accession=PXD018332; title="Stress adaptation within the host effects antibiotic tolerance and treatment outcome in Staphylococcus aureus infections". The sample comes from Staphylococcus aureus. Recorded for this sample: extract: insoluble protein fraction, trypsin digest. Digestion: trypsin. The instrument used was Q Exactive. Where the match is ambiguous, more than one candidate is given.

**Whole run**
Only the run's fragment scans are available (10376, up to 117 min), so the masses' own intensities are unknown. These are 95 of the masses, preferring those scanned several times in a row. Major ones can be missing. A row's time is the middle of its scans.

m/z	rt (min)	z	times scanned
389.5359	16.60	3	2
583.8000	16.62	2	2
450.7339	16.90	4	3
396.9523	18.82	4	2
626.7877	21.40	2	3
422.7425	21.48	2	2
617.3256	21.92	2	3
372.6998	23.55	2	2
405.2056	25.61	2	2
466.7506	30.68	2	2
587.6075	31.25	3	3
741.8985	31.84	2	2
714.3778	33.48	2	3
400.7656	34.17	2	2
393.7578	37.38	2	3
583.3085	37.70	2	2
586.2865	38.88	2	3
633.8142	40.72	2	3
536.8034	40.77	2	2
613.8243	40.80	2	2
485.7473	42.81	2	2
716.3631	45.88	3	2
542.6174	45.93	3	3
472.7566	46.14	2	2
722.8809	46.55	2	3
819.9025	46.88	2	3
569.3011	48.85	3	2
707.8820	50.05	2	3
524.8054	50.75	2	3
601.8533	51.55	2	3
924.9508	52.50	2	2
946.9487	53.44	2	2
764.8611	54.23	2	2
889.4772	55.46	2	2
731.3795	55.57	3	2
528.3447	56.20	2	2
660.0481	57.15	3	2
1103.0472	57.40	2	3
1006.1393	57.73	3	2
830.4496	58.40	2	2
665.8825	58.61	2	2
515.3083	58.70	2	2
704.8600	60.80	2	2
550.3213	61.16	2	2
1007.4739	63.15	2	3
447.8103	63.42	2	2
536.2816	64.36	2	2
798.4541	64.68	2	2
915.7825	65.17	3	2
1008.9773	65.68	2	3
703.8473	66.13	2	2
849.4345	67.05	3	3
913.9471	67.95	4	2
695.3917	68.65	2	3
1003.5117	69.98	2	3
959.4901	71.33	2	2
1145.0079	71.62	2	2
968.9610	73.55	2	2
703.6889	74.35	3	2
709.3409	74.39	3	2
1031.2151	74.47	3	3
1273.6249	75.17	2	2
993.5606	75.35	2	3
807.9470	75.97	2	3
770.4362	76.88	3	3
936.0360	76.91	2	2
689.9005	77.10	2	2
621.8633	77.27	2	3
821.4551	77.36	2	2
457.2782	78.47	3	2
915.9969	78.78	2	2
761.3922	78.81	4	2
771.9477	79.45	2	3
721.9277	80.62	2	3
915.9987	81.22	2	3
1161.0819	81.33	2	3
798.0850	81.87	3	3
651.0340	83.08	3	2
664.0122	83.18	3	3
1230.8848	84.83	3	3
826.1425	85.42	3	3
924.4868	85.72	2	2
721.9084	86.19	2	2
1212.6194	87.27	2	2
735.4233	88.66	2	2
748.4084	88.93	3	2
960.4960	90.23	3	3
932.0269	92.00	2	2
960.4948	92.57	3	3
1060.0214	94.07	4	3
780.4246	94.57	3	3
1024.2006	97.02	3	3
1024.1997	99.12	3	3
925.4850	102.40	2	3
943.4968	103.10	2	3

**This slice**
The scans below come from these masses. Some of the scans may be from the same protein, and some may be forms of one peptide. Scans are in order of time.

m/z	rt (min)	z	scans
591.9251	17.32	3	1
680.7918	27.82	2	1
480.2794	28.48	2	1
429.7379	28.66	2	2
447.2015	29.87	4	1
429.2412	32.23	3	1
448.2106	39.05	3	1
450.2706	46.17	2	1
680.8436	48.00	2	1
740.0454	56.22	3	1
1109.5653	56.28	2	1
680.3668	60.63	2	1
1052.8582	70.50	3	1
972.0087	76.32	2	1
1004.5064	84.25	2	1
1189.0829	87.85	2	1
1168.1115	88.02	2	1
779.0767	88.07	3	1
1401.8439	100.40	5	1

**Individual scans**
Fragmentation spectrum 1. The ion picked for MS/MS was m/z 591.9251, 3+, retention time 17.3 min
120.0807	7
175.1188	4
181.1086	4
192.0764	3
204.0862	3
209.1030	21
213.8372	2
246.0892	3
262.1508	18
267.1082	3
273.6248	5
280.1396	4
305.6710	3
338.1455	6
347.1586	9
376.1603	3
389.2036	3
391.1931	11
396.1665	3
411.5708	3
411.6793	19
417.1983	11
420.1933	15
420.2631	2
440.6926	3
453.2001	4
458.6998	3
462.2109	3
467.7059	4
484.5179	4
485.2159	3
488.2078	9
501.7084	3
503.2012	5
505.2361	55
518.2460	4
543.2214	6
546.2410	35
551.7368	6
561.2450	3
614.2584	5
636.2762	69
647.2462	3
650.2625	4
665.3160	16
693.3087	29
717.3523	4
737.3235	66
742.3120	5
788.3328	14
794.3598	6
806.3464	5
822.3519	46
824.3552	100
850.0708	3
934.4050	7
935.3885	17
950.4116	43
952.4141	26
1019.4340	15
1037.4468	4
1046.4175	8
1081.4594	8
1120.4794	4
Candidate sequences:
  AHAHEFEQSTMNESR, probability 99%
Protein: Lipid II isoglutaminyl synthase (glutamine-hydrolyzing) subunit MurT (murT, A0A0H3JUU7)
Peak identities:
- y7, 824.3552
- y5, 636.2762
- y6, 737.3235
- y4, 505.2361
- b7, 822.3519
- b8, 950.4116
- b5, 546.2410
- b6, 693.3087
- y8, 952.4141
- b2, 209.1030
- b7^2, 411.6793
- y2, 262.1508
- y8-NH3, 935.3885
- a6, 665.3160
- b9-H2O, 1019.4340
- b4, 417.1983
- y3, 391.1931
- b6^2, 347.1586
- y4-NH3, 488.2078
- y9, 1081.4594
- imm F, 120.0807
- y8-H2O, 934.4050
- int(AHE), 338.1455
- int(HEFE), 543.2214
- a7, 794.3598
- y7-H2O, 806.3464
- b5^2, 273.6248
- y8-H2O^2, 467.7059
- b10-H2O, 1120.4794
- a2, 181.1086
- b9, 1037.4468
- b3, 280.1396
- y1, 175.1188
- a5, 518.2460
- a4, 389.2036
- int(HE), 267.1082
- int(AHEF), 485.2159
- int(MN), 246.0892

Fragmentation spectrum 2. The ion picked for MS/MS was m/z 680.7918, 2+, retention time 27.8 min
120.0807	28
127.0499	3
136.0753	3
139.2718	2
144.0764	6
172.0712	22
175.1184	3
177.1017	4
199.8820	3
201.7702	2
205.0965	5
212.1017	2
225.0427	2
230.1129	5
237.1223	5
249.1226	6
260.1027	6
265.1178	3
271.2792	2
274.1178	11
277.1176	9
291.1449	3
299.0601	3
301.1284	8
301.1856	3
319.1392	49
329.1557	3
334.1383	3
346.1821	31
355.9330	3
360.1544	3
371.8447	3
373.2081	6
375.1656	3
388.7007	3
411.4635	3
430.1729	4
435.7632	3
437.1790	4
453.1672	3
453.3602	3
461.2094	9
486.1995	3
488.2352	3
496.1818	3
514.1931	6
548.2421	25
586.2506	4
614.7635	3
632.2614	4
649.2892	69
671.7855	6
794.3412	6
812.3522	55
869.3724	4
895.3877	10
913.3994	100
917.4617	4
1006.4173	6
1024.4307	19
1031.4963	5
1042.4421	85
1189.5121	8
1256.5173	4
Candidate sequences:
  NGFETYTSDNGR, probability 99%
Protein: Lipid II isoglutaminyl synthase (glutamine-hydrolyzing) subunit MurT (murT, A0A0H3JUU7)
Peak identities:
- y8, 913.3994
- y9, 1042.4421
- y6, 649.2892
- y7, 812.3522
- b3, 319.1392
- y3, 346.1821
- imm F, 120.0807
- y5, 548.2421
- b2, 172.0712
- y9-H2O, 1024.4307
- y8-H2O, 895.3877
- int(FE), 277.1176
- y4, 461.2094
- b3-H2O, 301.1284
- y10, 1189.5121
- a2, 144.0764
- int(FE-CO), 249.1226
- y7-H2O, 794.3412
- parent-H2O^2, 671.7855
- int(GF), 205.0965
- int(TY-CO), 237.1223
- y10-H2O^2, 586.2506
- int(GF-CO), 177.1017
- y6-NH3, 632.2614
- b4-H2O, 430.1729
- y1, 175.1184
- a3, 291.1449
- y3-NH3, 329.1557
- imm Y, 136.0753
- y11-H2O^2, 614.7635
- int(GFE), 334.1383
- int(TY), 265.1178

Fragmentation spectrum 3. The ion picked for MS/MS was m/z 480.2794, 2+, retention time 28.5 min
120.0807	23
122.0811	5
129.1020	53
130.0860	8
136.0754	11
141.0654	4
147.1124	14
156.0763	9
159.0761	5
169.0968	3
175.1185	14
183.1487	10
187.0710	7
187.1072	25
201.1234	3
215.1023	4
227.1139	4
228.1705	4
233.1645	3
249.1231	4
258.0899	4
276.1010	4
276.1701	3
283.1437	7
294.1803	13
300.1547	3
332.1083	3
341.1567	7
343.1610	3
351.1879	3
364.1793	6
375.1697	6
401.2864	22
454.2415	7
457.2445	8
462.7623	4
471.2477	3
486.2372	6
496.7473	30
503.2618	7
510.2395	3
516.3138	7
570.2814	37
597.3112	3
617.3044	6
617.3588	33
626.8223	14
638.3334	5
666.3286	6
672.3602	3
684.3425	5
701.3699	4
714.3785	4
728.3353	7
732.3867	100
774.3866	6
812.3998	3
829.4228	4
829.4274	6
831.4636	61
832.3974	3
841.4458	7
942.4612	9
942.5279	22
Candidate sequences:
  KVDTDILR, probability 99%
Protein: a variant or close relative of Lipid II isoglutaminyl synthase (glutamine-hydrolyzing) subunit MurT (murT, A0A0H3JUU7)
Peak identities:
- y6, 732.3867
- y7, 831.4636
- y5, 617.3588
- y3, 401.2864
- y1, 175.1185
- y4, 516.3138
- y6-H2O, 714.3785
- b2, 228.1705
- int(DTD), 332.1083
- b6, 672.3602

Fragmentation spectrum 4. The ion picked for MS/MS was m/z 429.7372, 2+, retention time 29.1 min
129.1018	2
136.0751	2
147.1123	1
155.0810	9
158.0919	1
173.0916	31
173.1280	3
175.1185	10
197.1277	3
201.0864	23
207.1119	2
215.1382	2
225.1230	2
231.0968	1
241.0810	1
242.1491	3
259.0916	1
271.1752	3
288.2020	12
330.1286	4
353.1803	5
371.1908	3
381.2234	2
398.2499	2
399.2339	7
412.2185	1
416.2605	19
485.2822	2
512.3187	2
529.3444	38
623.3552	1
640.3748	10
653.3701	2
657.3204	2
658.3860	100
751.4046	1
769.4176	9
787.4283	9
Candidate sequences:
  AEELQLR, probability 99%
Protein: Lipid II isoglutaminyl synthase (glutamine-hydrolyzing) subunit MurT (murT, A0A0H3JUU7)
Peak identities:
- y5, 658.3860
- y4, 529.3444
- a2, 173.0916
- b2, 201.0864
- y3, 416.2605
- y2, 288.2020
- y5-H2O, 640.3748
- y1, 175.1185
- y6-H2O, 769.4176
- y6, 787.4283
- y3-NH3, 399.2339
- int(ELQ-H2O), 353.1803
- b3, 330.1286
- y2-NH3, 271.1752
- int(LQ), 242.1491
- int(ELQ), 371.1908
- y3-H2O, 398.2499
- y4-NH3, 512.3187
- int(EE-H2O), 241.0810
- int(EE), 259.0916
- y1-NH3, 158.0919
- int(EE-CO), 231.0968

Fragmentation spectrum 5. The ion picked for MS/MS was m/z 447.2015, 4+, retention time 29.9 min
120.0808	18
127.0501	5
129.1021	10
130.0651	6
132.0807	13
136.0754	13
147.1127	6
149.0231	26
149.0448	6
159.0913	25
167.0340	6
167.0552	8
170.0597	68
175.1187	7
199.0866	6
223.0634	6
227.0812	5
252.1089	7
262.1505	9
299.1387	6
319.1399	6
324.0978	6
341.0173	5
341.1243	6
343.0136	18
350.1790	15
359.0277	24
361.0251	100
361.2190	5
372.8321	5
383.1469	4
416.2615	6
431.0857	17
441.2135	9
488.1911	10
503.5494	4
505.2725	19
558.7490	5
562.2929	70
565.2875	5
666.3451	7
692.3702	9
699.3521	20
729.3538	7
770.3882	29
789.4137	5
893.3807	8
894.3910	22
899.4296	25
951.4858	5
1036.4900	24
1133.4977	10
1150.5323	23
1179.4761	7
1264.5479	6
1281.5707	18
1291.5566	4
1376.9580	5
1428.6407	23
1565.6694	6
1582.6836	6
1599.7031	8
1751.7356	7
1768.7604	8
Candidate sequences:
  WGNFMNHEAHGGSVSR, probability 99%
Protein: Prolipoprotein diacylglyceryl transferase (EIH03_13645, A0AB37XRN0)
Peak identities:
- y6, 562.2929
- y8, 770.3882
- y9, 899.4296
- imm W, 159.0913
- y10, 1036.4900
- y11, 1150.5323
- y13, 1428.6407
- y7, 699.3521
- y5, 505.2725
- y12, 1281.5707
- imm F, 120.0808
- y7^2, 350.1790
- b4-NH3, 488.1911
- y11-NH3, 1133.4977
- y2, 262.1505
- y9-H2O^2, 441.2135
- y15, 1599.7031
- int(NH), 252.1089
- y1, 175.1187
- int(GNF), 319.1399
- y12-NH3, 1264.5479
- y15-NH3, 1582.6836
- b3-NH3, 341.1243
- y3, 361.2190
- int(MNH), 383.1469

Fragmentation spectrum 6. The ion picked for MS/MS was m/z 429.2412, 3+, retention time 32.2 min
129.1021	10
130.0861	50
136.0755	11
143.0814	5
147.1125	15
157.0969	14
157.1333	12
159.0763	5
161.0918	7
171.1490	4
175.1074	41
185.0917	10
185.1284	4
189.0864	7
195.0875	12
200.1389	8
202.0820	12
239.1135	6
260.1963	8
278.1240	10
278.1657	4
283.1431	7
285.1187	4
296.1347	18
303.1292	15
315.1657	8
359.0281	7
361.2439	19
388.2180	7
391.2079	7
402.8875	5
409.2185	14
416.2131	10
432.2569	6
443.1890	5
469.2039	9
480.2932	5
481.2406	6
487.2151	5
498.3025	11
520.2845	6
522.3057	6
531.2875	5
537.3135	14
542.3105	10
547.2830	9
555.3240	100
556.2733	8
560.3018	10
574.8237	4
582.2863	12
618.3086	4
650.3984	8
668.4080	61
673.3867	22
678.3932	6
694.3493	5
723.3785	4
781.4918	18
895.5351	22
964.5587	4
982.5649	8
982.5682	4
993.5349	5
Candidate sequences:
  TTTSNLIGHTLK, probability 99%
Protein: Lipid II isoglutaminyl synthase (glutamine-hydrolyzing) subunit MurT (murT, A0A0H3JUU7)
Peak identities:
- y5, 555.3240
- y6, 668.4080
- y1-NH3, 130.0861
- a2, 175.1074
- y8, 895.5351
- y3, 361.2439
- y7, 781.4918
- int(GHT), 296.1347
- y1, 147.1125
- int(TSN), 303.1292
- int(IGHT), 409.2185
- y5-H2O, 537.3135
- int(GH), 195.0875
- int(SN), 202.0820
- y4, 498.3025
- b2-H2O, 185.0917
- int(GHT-H2O), 278.1240
- y1-H2O, 129.1021
- int(TSNL), 416.2131
- y10^2, 542.3105
- y6-H2O, 650.3984
- y2, 260.1963
- int(SNL), 315.1657
- int(TS-CO), 161.0918
- int(TS), 189.0864
- int(HT), 239.1135
- b5-H2O, 487.2151
- y4-H2O, 480.2932
- y9-H2O, 964.5587
- y9, 982.5682
- y5^2, 278.1657
- b6, 618.3086
- int(TSN-H2O), 285.1187

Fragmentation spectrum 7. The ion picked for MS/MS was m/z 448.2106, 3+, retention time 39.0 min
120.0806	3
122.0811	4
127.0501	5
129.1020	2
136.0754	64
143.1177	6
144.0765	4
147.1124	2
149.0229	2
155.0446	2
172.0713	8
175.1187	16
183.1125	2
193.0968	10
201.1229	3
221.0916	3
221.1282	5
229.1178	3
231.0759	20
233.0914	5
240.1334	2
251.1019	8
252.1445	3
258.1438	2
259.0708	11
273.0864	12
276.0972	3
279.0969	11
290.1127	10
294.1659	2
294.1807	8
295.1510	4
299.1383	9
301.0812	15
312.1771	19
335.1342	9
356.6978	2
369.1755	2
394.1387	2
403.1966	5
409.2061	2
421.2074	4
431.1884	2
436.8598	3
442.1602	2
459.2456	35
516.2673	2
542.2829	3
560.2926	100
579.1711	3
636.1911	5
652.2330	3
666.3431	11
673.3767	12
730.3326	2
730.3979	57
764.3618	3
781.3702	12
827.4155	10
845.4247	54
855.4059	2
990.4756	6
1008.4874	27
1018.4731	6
Candidate sequences:
  NGYYDGITFHR, probability 99%
Protein: Putative peptidyl-prolyl cis-trans isomerase (SAV0954, Q99VD4)
Peak identities:
- y4, 560.2926
- imm Y, 136.0754
- y6, 730.3979
- y7, 845.4247
- y3, 459.2456
- y8, 1008.4874
- y2, 312.1771
- y1, 175.1187
- y5, 673.3767
- int(YD), 279.0969
- int(GY-CO), 193.0968
- y7-H2O, 827.4155
- b3, 335.1342
- int(YD-CO), 251.1019
- b2, 172.0713
- y8-H2O, 990.4756
- y2-NH3, 295.1510
- a2, 144.0765
- imm F, 120.0806
- y4-H2O, 542.2829
- b6-H2O, 652.2330
- int(GY), 221.0916
- y2-H2O, 294.1659
- y6-H2O^2, 356.6978
- int(YYD), 442.1602
- b2-NH3, 155.0446

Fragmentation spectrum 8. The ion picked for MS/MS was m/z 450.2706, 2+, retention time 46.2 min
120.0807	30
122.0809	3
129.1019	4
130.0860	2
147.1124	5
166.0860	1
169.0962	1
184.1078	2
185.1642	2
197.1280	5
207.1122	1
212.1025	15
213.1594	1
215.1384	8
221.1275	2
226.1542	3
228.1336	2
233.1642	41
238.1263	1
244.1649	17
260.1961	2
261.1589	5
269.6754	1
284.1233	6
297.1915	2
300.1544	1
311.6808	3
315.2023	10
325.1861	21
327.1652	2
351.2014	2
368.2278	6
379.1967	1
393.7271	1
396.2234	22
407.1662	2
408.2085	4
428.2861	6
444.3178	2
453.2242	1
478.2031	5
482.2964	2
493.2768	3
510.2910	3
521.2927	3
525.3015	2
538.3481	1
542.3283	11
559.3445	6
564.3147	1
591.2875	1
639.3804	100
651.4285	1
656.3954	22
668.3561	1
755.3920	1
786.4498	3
Candidate sequences:
  LFPNIAPK, probability 99%
Protein: Putative peptidyl-prolyl cis-trans isomerase (SAV0954, Q99VD4)
Peak identities:
- y6, 639.3804
- a2, 233.1642
- imm F, 120.0807
- int(PNIA), 396.2234
- int(PNI), 325.1861
- y2, 244.1649
- int(PN), 212.1025
- y5, 542.3283
- y3, 315.2023
- y4, 428.2861
- b2, 261.1589
- y1, 147.1124
- y1-H2O, 129.1019
- int(PNIAP), 493.2768
- y6-NH3^2, 311.6808
- y7, 786.4498
- y2-H2O, 226.1542
- y1-NH3, 130.0860
- y5-NH3, 525.3015
- int(NI), 228.1336
- y3-H2O, 297.1915
- int(PN-CO), 184.1078
- y7^2, 393.7271
- int(AP), 169.0962

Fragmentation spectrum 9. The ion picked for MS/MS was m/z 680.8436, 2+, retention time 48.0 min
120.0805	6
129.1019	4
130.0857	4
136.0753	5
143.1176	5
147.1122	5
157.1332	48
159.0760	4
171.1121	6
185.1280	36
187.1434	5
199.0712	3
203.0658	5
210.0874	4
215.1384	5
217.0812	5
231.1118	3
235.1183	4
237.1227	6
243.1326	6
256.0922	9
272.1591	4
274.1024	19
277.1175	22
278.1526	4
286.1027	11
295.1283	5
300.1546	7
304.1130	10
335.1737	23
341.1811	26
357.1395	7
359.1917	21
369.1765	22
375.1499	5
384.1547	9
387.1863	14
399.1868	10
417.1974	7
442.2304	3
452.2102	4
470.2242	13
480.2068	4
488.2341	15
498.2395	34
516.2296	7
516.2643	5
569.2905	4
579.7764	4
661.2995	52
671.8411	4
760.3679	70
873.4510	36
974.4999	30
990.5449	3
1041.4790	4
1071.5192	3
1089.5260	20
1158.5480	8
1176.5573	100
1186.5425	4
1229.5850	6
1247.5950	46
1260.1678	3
Candidate sequences:
  IASDTIVYYGMK, probability 99%
Protein: Lipid II isoglutaminyl synthase (glutamine-hydrolyzing) subunit MurT (murT, A0A0H3JUU7)
Peak identities:
- y10, 1176.5573
- y6, 760.3679
- y5, 661.2995
- a2, 157.1332
- y11, 1247.5950
- b2, 185.1280
- y7, 873.4510
- y4, 498.2395
- y8, 974.4999
- y3, 335.1737
- b4-H2O, 369.1765
- a4, 359.1917
- y9, 1089.5260
- int(ASD), 274.1024
- b5, 488.2341
- b4, 387.1863
- b5-H2O, 470.2242
- int(SDT-H2O), 286.1027
- int(SDT), 304.1130
- int(ASD-H2O), 256.0922
- int(YYG), 384.1547
- y10-H2O, 1158.5480
- int(SDTI), 417.1974
- y11-H2O, 1229.5850
- y1, 147.1122
- int(TI), 215.1384
- int(TI-CO), 187.1434
- int(ASDT), 375.1499
- int(DT), 217.0812
- int(SD), 203.0658
- imm Y, 136.0753
- y2, 278.1526
- y1-H2O, 129.1019
- parent-H2O^2, 671.8411
- int(AS), 159.0760
- b3, 272.1591
- y10-H2O^2, 579.7764
- y1-NH3, 130.0857
- y9-H2O, 1071.5192
- int(DT-H2O), 199.0712

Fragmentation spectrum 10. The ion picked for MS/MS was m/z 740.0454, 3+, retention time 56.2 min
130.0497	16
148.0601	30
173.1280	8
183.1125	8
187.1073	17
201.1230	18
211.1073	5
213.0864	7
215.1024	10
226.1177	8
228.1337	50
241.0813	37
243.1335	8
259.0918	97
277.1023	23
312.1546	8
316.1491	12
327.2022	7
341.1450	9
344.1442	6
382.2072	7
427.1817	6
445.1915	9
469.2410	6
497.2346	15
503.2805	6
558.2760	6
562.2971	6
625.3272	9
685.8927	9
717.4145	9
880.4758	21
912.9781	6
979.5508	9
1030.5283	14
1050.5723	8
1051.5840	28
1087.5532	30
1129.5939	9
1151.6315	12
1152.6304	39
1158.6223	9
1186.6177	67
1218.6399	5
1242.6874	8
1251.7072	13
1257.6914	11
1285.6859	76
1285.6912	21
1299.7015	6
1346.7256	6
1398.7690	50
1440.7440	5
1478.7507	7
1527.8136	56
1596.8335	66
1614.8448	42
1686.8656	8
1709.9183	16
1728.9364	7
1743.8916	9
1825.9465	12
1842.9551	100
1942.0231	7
Candidate sequences:
  VGPQDKPLHDVVIESIDVEE, probability 99%
Protein: Putative peptidyl-prolyl cis-trans isomerase (SAV0954, Q99VD4)
Peak identities:
- b17, 1842.9551
- y2-H2O, 259.0918
- b11, 1186.6177
- b15-H2O, 1596.8335
- b14, 1527.8136
- b13, 1398.7690
- b15, 1614.8448
- y1, 148.0601
- b10, 1087.5532
- y2, 277.1023
- b12, 1285.6912
- int(SI), 201.1230
- int(DV-CO), 187.1073
- y1-H2O, 130.0497
- b16-H2O, 1709.9183
- b5, 497.2346
- int(SID), 316.1491
- a12, 1257.6914
- int(DV), 215.1024
- int(ESID), 445.1915
- b6, 625.3272
- a11, 1158.6223
- int(PQD), 341.1450
- int(PQ), 226.1177
- int(SI-CO), 173.1280
- int(IE), 243.1335
- int(SI-H2O), 183.1125
- b18, 1942.0231
- b4, 382.2072
- int(PLHDV), 562.2971
- b17-H2O^2, 912.9781
- int(DVE), 344.1442
- a5, 469.2410

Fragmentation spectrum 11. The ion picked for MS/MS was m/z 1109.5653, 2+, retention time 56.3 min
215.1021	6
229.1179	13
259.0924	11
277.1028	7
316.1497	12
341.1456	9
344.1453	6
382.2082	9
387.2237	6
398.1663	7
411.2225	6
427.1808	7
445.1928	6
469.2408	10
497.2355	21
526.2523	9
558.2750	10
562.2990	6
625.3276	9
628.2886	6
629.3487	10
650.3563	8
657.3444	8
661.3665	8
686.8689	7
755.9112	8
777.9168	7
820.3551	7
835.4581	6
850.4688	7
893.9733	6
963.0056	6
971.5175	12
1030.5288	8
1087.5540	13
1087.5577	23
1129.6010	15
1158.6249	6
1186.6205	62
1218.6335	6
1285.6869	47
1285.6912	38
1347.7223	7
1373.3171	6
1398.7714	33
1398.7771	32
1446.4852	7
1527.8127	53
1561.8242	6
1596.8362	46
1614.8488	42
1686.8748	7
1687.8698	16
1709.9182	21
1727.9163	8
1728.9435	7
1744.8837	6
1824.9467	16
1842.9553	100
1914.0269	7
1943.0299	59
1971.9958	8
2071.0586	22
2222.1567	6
The same neutral mass as scan 10, at another charge and at about the same time. The peaks in common include scan 10's b10, b11, b12, b13, b14, b15, b17 and y2.
Candidate sequences:
  VGPQDKPLHDVVIESIDVEE, probability 99%
Protein: Putative peptidyl-prolyl cis-trans isomerase (SAV0954, Q99VD4)
Peak identities:
- b17, 1842.9553
- b11, 1186.6205
- b14, 1527.8127
- b15-H2O, 1596.8362
- b15, 1614.8488
- b12, 1285.6912
- b13, 1398.7714
- b19, 2071.0586
- b5, 497.2355
- b16-H2O, 1709.9182
- b17-H2O, 1824.9467
- int(ID), 229.1179
- b10, 1087.5540
- b18^2, 971.5175
- int(SID), 316.1497
- y2-H2O, 259.0924
- a5, 469.2408
- b4, 382.2082
- b6, 625.3276
- int(PQD), 341.1456
- b16, 1727.9163
- int(PLHDVV), 661.3665
- int(GPQD), 398.1663
- y7, 820.3551
- y2, 277.1028
- int(DV), 215.1021
- b18-NH3^2, 963.0056
- int(PLHDV), 562.2990
- int(ESID), 445.1928
- a11, 1158.6249
- int(DVE), 344.1453
- b8, 835.4581

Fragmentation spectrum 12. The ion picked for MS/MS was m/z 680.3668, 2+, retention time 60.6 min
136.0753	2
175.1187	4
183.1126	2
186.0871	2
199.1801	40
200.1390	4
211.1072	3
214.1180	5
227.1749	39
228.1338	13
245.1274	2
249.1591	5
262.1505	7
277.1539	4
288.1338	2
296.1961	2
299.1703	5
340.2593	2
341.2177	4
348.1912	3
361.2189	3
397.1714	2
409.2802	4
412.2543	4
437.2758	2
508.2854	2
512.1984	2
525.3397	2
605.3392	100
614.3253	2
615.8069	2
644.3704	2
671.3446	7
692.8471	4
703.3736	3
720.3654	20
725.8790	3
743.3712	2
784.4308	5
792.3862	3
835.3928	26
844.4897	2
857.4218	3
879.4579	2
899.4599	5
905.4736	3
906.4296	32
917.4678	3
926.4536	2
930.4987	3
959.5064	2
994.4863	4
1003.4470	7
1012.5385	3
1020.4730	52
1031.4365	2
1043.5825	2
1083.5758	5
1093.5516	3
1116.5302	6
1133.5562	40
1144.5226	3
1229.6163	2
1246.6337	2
Candidate sequences:
  LLLNADDPFVSR, probability 99%
Protein: Lipid II isoglutaminyl synthase (glutamine-hydrolyzing) subunit MurT (murT, A0A0H3JUU7)
Peak identities:
- y5, 605.3392
- y9, 1020.4730
- y10, 1133.5562
- a2, 199.1801
- b2, 227.1749
- y8, 906.4296
- y7, 835.3928
- y6, 720.3654
- int(LN), 228.1338
- y2, 262.1505
- y9-NH3, 1003.4470
- y10-NH3, 1116.5302
- int(LNA), 299.1703
- y1, 175.1187
- int(LN-CO), 200.1390
- int(LLNA), 412.2543
- int(LLN), 341.2177
- y3, 361.2189
- int(NA), 186.0871
- b3, 340.2593
- b4-NH3, 437.2758
- b5, 525.3397
- int(PF), 245.1274
- y4, 508.2854
- y11-NH3, 1229.6163
- y11, 1246.6337

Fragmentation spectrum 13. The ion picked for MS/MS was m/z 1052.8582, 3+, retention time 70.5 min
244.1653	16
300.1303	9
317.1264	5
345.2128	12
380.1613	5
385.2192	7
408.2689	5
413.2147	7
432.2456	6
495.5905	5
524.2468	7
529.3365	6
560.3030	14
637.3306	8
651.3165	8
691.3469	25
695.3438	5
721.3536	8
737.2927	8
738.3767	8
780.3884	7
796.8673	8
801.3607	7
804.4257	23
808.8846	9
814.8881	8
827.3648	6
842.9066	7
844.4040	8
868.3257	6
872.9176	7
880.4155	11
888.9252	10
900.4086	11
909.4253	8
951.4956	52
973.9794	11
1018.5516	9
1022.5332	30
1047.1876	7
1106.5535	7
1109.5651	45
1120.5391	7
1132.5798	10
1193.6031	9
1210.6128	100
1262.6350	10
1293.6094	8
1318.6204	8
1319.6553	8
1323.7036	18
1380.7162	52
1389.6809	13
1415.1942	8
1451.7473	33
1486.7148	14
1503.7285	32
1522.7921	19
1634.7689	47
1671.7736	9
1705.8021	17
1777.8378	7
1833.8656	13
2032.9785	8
Candidate sequences:
  ANNIQIIHNNEGANMAAGITSAFIMQSTPK, probability 99%
Protein: Lipid II isoglutaminyl synthase (glutamine-hydrolyzing) subunit MurT (murT, A0A0H3JUU7)
Peak identities:
- y11, 1210.6128
- y13, 1380.7162
- y8, 951.4956
- b15, 1634.7689
- y10, 1109.5651
- y14, 1451.7473
- b14, 1503.7285
- y9, 1022.5332
- y6, 691.3469
- y7, 804.4257
- y15, 1522.7921
- y12, 1323.7036
- b16, 1705.8021
- y2, 244.1653
- b14-NH3, 1486.7148
- y5, 560.3030
- b13, 1389.6809
- b18, 1833.8656
- y3, 345.2128
- b17-NH3^2, 880.4155
- b19^2, 973.9794
- b17^2, 888.9252
- b10, 1132.5798
- b15-H2O^2, 808.8846
- b3, 300.1303
- b12-NH3^2, 651.3165
- b6-NH3, 637.3306
- b16-H2O^2, 844.4040
- b4, 413.2147
- b5-NH3, 524.2468
- a4, 385.2192
- parent-NH3^3, 1047.1876
- y4, 432.2456
- b13^2, 695.3438
- int(ANM), 317.1264

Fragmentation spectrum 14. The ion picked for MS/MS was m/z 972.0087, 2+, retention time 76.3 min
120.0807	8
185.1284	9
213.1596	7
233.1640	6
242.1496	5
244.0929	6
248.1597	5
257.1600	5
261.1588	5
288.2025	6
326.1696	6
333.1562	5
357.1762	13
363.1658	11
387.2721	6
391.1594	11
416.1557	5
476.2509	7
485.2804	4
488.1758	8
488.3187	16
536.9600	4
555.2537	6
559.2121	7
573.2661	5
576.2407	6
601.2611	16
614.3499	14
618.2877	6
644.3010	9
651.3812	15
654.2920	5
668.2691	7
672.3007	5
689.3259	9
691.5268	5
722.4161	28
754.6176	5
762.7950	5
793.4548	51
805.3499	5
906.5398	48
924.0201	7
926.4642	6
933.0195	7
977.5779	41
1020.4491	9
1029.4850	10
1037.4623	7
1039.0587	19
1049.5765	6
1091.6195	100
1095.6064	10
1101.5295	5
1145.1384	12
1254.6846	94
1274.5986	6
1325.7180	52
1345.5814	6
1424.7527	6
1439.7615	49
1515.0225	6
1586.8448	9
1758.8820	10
Candidate sequences:
  IAGDFNAYNALAAYTVLR, probability 99%
Protein: Lipid II isoglutaminyl synthase (glutamine-hydrolyzing) subunit MurT (murT, A0A0H3JUU7)
Peak identities:
- y10, 1091.6195
- y11, 1254.6846
- y12, 1325.7180
- y7, 793.4548
- y13, 1439.7615
- y8, 906.5398
- y9, 977.5779
- y6, 722.4161
- b6-NH3, 601.2611
- y4, 488.3187
- y5, 651.3812
- b4, 357.1762
- int(AGDF), 391.1594
- y16, 1758.8820
- y14, 1586.8448
- b10-NH3, 1020.4491
- b2, 185.1284
- b7, 689.3259
- imm F, 120.0807
- b10, 1037.4623
- int(VL), 213.1596
- int(AGD), 244.0929
- b6, 618.2877
- y3, 387.2721
- y2, 288.2025
- b3, 242.1496
- b7-NH3, 672.3007
- int(FNA), 333.1562

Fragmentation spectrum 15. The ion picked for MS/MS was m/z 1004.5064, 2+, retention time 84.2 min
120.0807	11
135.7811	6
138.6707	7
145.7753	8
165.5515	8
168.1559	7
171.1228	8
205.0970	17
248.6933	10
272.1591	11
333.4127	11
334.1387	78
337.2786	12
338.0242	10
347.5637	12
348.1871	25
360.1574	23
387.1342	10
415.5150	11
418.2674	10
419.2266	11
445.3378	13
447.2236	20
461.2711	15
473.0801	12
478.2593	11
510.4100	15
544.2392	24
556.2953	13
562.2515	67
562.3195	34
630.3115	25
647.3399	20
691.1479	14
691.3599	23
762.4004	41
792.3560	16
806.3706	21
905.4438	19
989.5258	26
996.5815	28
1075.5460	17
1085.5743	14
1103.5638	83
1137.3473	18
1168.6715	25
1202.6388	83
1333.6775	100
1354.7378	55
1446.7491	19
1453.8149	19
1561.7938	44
Candidate sequences:
  FGEIDIMVNNIAETISNK, probability 99%
Protein: Lipid II isoglutaminyl synthase (glutamine-hydrolyzing) subunit MurT (murT, A0A0H3JUU7)
Peak identities:
- y12, 1333.6775
- y10, 1103.5638
- y11, 1202.6388
- b3, 334.1387
- b5, 562.2515
- y14, 1561.7938
- y7, 762.4004
- y5, 562.3195
- y9, 989.5258
- y3, 348.1871
- b5-H2O, 544.2392
- y6, 691.3599
- int(DIM), 360.1574
- b7, 806.3706
- b4, 447.2236
- b8, 905.4438
- y13, 1446.7491
- b2, 205.0970
- y4, 461.2711
- a4, 419.2266
- imm F, 120.0807

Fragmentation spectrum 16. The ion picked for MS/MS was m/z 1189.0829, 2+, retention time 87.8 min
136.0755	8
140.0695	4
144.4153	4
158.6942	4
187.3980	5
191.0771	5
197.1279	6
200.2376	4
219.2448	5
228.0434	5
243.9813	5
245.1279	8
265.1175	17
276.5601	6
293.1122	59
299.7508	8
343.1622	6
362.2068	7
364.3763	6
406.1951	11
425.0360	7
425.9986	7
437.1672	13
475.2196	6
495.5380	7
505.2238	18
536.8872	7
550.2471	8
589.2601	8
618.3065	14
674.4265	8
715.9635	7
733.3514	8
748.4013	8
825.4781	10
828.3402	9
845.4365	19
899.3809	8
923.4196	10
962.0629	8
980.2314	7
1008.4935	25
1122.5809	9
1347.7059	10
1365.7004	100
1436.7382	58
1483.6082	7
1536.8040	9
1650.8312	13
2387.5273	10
Candidate sequences:
  YEISSFDVAPFLYLNINDEK, probability 90%
Protein: Lipid II isoglutaminyl synthase (glutamine-hydrolyzing) subunit MurT (murT, A0A0H3JUU7)
Peak identities:
- y11, 1365.7004
- b2, 293.1122
- y12, 1436.7382
- y8, 1008.4935
- y7, 845.4365
- y4, 505.2238
- a2, 265.1175
- y5, 618.3065
- y14, 1650.8312
- int(SSFD), 437.1672
- b3, 406.1951
- b8-H2O, 923.4196
- imm Y, 136.0755
- int(PFLYLN), 748.4013
- int(PF), 245.1279
- b4-H2O, 475.2196
- int(IND), 343.1622

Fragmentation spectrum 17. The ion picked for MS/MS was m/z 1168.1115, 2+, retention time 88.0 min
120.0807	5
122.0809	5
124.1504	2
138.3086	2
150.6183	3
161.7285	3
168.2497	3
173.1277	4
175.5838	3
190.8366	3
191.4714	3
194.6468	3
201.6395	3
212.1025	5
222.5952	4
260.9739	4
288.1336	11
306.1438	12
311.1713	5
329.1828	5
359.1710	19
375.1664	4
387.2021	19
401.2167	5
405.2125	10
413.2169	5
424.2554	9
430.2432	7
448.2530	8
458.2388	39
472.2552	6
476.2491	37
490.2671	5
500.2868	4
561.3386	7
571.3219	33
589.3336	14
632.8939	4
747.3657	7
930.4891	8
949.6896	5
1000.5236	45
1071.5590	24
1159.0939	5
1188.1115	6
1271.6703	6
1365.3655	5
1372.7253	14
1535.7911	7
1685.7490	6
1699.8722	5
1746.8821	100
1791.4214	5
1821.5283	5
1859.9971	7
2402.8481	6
Candidate sequences:
  GFTVAIPNYTSLAPMLEQLNR, probability 90%
Protein: Lipid II isoglutaminyl synthase (glutamine-hydrolyzing) subunit MurT (murT, A0A0H3JUU7)
Peak identities:
- y15, 1746.8821
- y8, 1000.5236
- b5-H2O, 458.2388
- b5, 476.2491
- b6-H2O, 571.3219
- y9, 1071.5590
- b4-H2O, 387.2021
- b6, 589.3336
- y12, 1372.7253
- b3, 306.1438
- b3-H2O, 288.1336
- b4, 405.2125
- a5, 448.2530
- y16^2, 930.4891
- a6, 561.3386
- y13, 1535.7911
- y11, 1271.6703
- int(PN), 212.1025
- parent-H2O^2, 1159.0939
- imm F, 120.0807
- int(PNY), 375.1664

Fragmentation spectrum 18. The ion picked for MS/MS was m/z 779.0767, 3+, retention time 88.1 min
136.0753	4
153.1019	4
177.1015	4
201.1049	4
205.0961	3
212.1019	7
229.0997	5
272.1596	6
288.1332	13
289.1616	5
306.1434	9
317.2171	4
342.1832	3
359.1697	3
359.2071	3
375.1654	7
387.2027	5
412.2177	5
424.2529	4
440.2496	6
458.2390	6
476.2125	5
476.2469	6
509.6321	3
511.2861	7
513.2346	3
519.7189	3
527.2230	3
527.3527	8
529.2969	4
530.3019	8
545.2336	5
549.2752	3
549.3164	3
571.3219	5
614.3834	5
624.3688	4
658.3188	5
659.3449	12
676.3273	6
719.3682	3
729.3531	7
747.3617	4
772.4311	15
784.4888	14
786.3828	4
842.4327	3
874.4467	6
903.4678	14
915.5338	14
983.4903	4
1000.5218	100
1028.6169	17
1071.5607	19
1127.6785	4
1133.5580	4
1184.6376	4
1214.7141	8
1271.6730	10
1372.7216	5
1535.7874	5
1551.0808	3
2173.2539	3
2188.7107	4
Same neutral mass as scan 17, in a different charge state and at about the same time. Recurring here: that scan's b3, b5, y8, y9, y11, y12 and y13.
Candidate sequences:
  GFTVAIPNYTSLAPMLEQLNR, probability 99%
Protein: Lipid II isoglutaminyl synthase (glutamine-hydrolyzing) subunit MurT (murT, A0A0H3JUU7)
Peak identities:
- y8, 1000.5218
- y9, 1071.5607
- y6, 772.4311
- y7, 903.4678
- b3-H2O, 288.1332
- y5, 659.3449
- y11, 1271.6730
- b3, 306.1434
- y4, 530.3019
- int(PN), 212.1019
- int(PNY), 375.1654
- b5-H2O, 458.2390
- int(TVA), 272.1596
- int(PNYTSL), 676.3273
- b5, 476.2469
- y12, 1372.7216
- int(PNYT), 476.2125
- b4-H2O, 387.2027
- int(PM), 229.0997
- y2, 289.1616
- b6-H2O, 571.3219
- y13, 1535.7874
- a2, 177.1015
- y8-NH3, 983.4903
- int(PM-CO), 201.1049
- y10, 1184.6376
- b11-H2O, 1133.5580
- imm Y, 136.0753
- b2, 205.0961
- int(PML), 342.1832

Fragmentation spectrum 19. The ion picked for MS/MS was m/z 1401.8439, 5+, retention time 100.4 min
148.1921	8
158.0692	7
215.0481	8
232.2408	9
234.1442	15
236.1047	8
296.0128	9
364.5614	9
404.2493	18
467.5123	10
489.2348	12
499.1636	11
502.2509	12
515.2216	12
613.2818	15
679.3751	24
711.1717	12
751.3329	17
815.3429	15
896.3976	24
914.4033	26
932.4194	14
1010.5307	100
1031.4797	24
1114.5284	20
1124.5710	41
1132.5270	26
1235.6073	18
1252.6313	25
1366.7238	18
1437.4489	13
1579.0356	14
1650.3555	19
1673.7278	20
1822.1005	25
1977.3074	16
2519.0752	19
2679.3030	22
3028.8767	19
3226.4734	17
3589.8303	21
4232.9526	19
Candidate sequences: none found

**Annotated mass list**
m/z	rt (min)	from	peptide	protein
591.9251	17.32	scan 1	AHAHEFEQSTMNESR	murT
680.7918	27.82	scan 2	NGFETYTSDNGR	murT
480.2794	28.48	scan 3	KVDTDILR	a variant or close relative of murT
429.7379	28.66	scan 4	AEELQLR	murT
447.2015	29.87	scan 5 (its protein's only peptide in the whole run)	WGNFMNHEAHGGSVSR	Prolipoprotein diacylglyceryl transferase (A0AB37XRN0) (rests on one peptide)
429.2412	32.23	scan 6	TTTSNLIGHTLK	murT
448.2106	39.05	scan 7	NGYYDGITFHR	SAV0954
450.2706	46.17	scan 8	LFPNIAPK	SAV0954
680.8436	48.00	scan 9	IASDTIVYYGMK	murT
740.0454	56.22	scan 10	VGPQDKPLHDVVIESIDVEE	SAV0954
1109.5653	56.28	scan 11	VGPQDKPLHDVVIESIDVEE	SAV0954
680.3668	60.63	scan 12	LLLNADDPFVSR	murT
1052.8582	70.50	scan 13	ANNIQIIHNNEGANMAAGITSAFIMQSTPK	murT
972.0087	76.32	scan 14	IAGDFNAYNALAAYTVLR	murT
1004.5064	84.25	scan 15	FGEIDIMVNNIAETISNK	murT
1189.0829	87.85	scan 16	YEISSFDVAPFLYLNINDEK	murT
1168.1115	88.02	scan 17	GFTVAIPNYTSLAPMLEQLNR	murT
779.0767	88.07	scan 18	GFTVAIPNYTSLAPMLEQLNR	murT
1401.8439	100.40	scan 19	unlabelled	-

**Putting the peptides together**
- Scans 1, 2, 3, 4, 6, 9, 12, 13, 14, 15, 16, 17 and 18: 12 peptides of Lipid II isoglutaminyl synthase (glutamine-hydrolyzing) subunit MurT (murT, A0A0H3JUU7) or of its close relatives.
- Scans 7, 8, 10 and 11: 3 peptides of Putative peptidyl-prolyl cis-trans isomerase (SAV0954, Q99VD4). These scans cover residues 31-38, 49-59 and 178-197 of its 197 residues.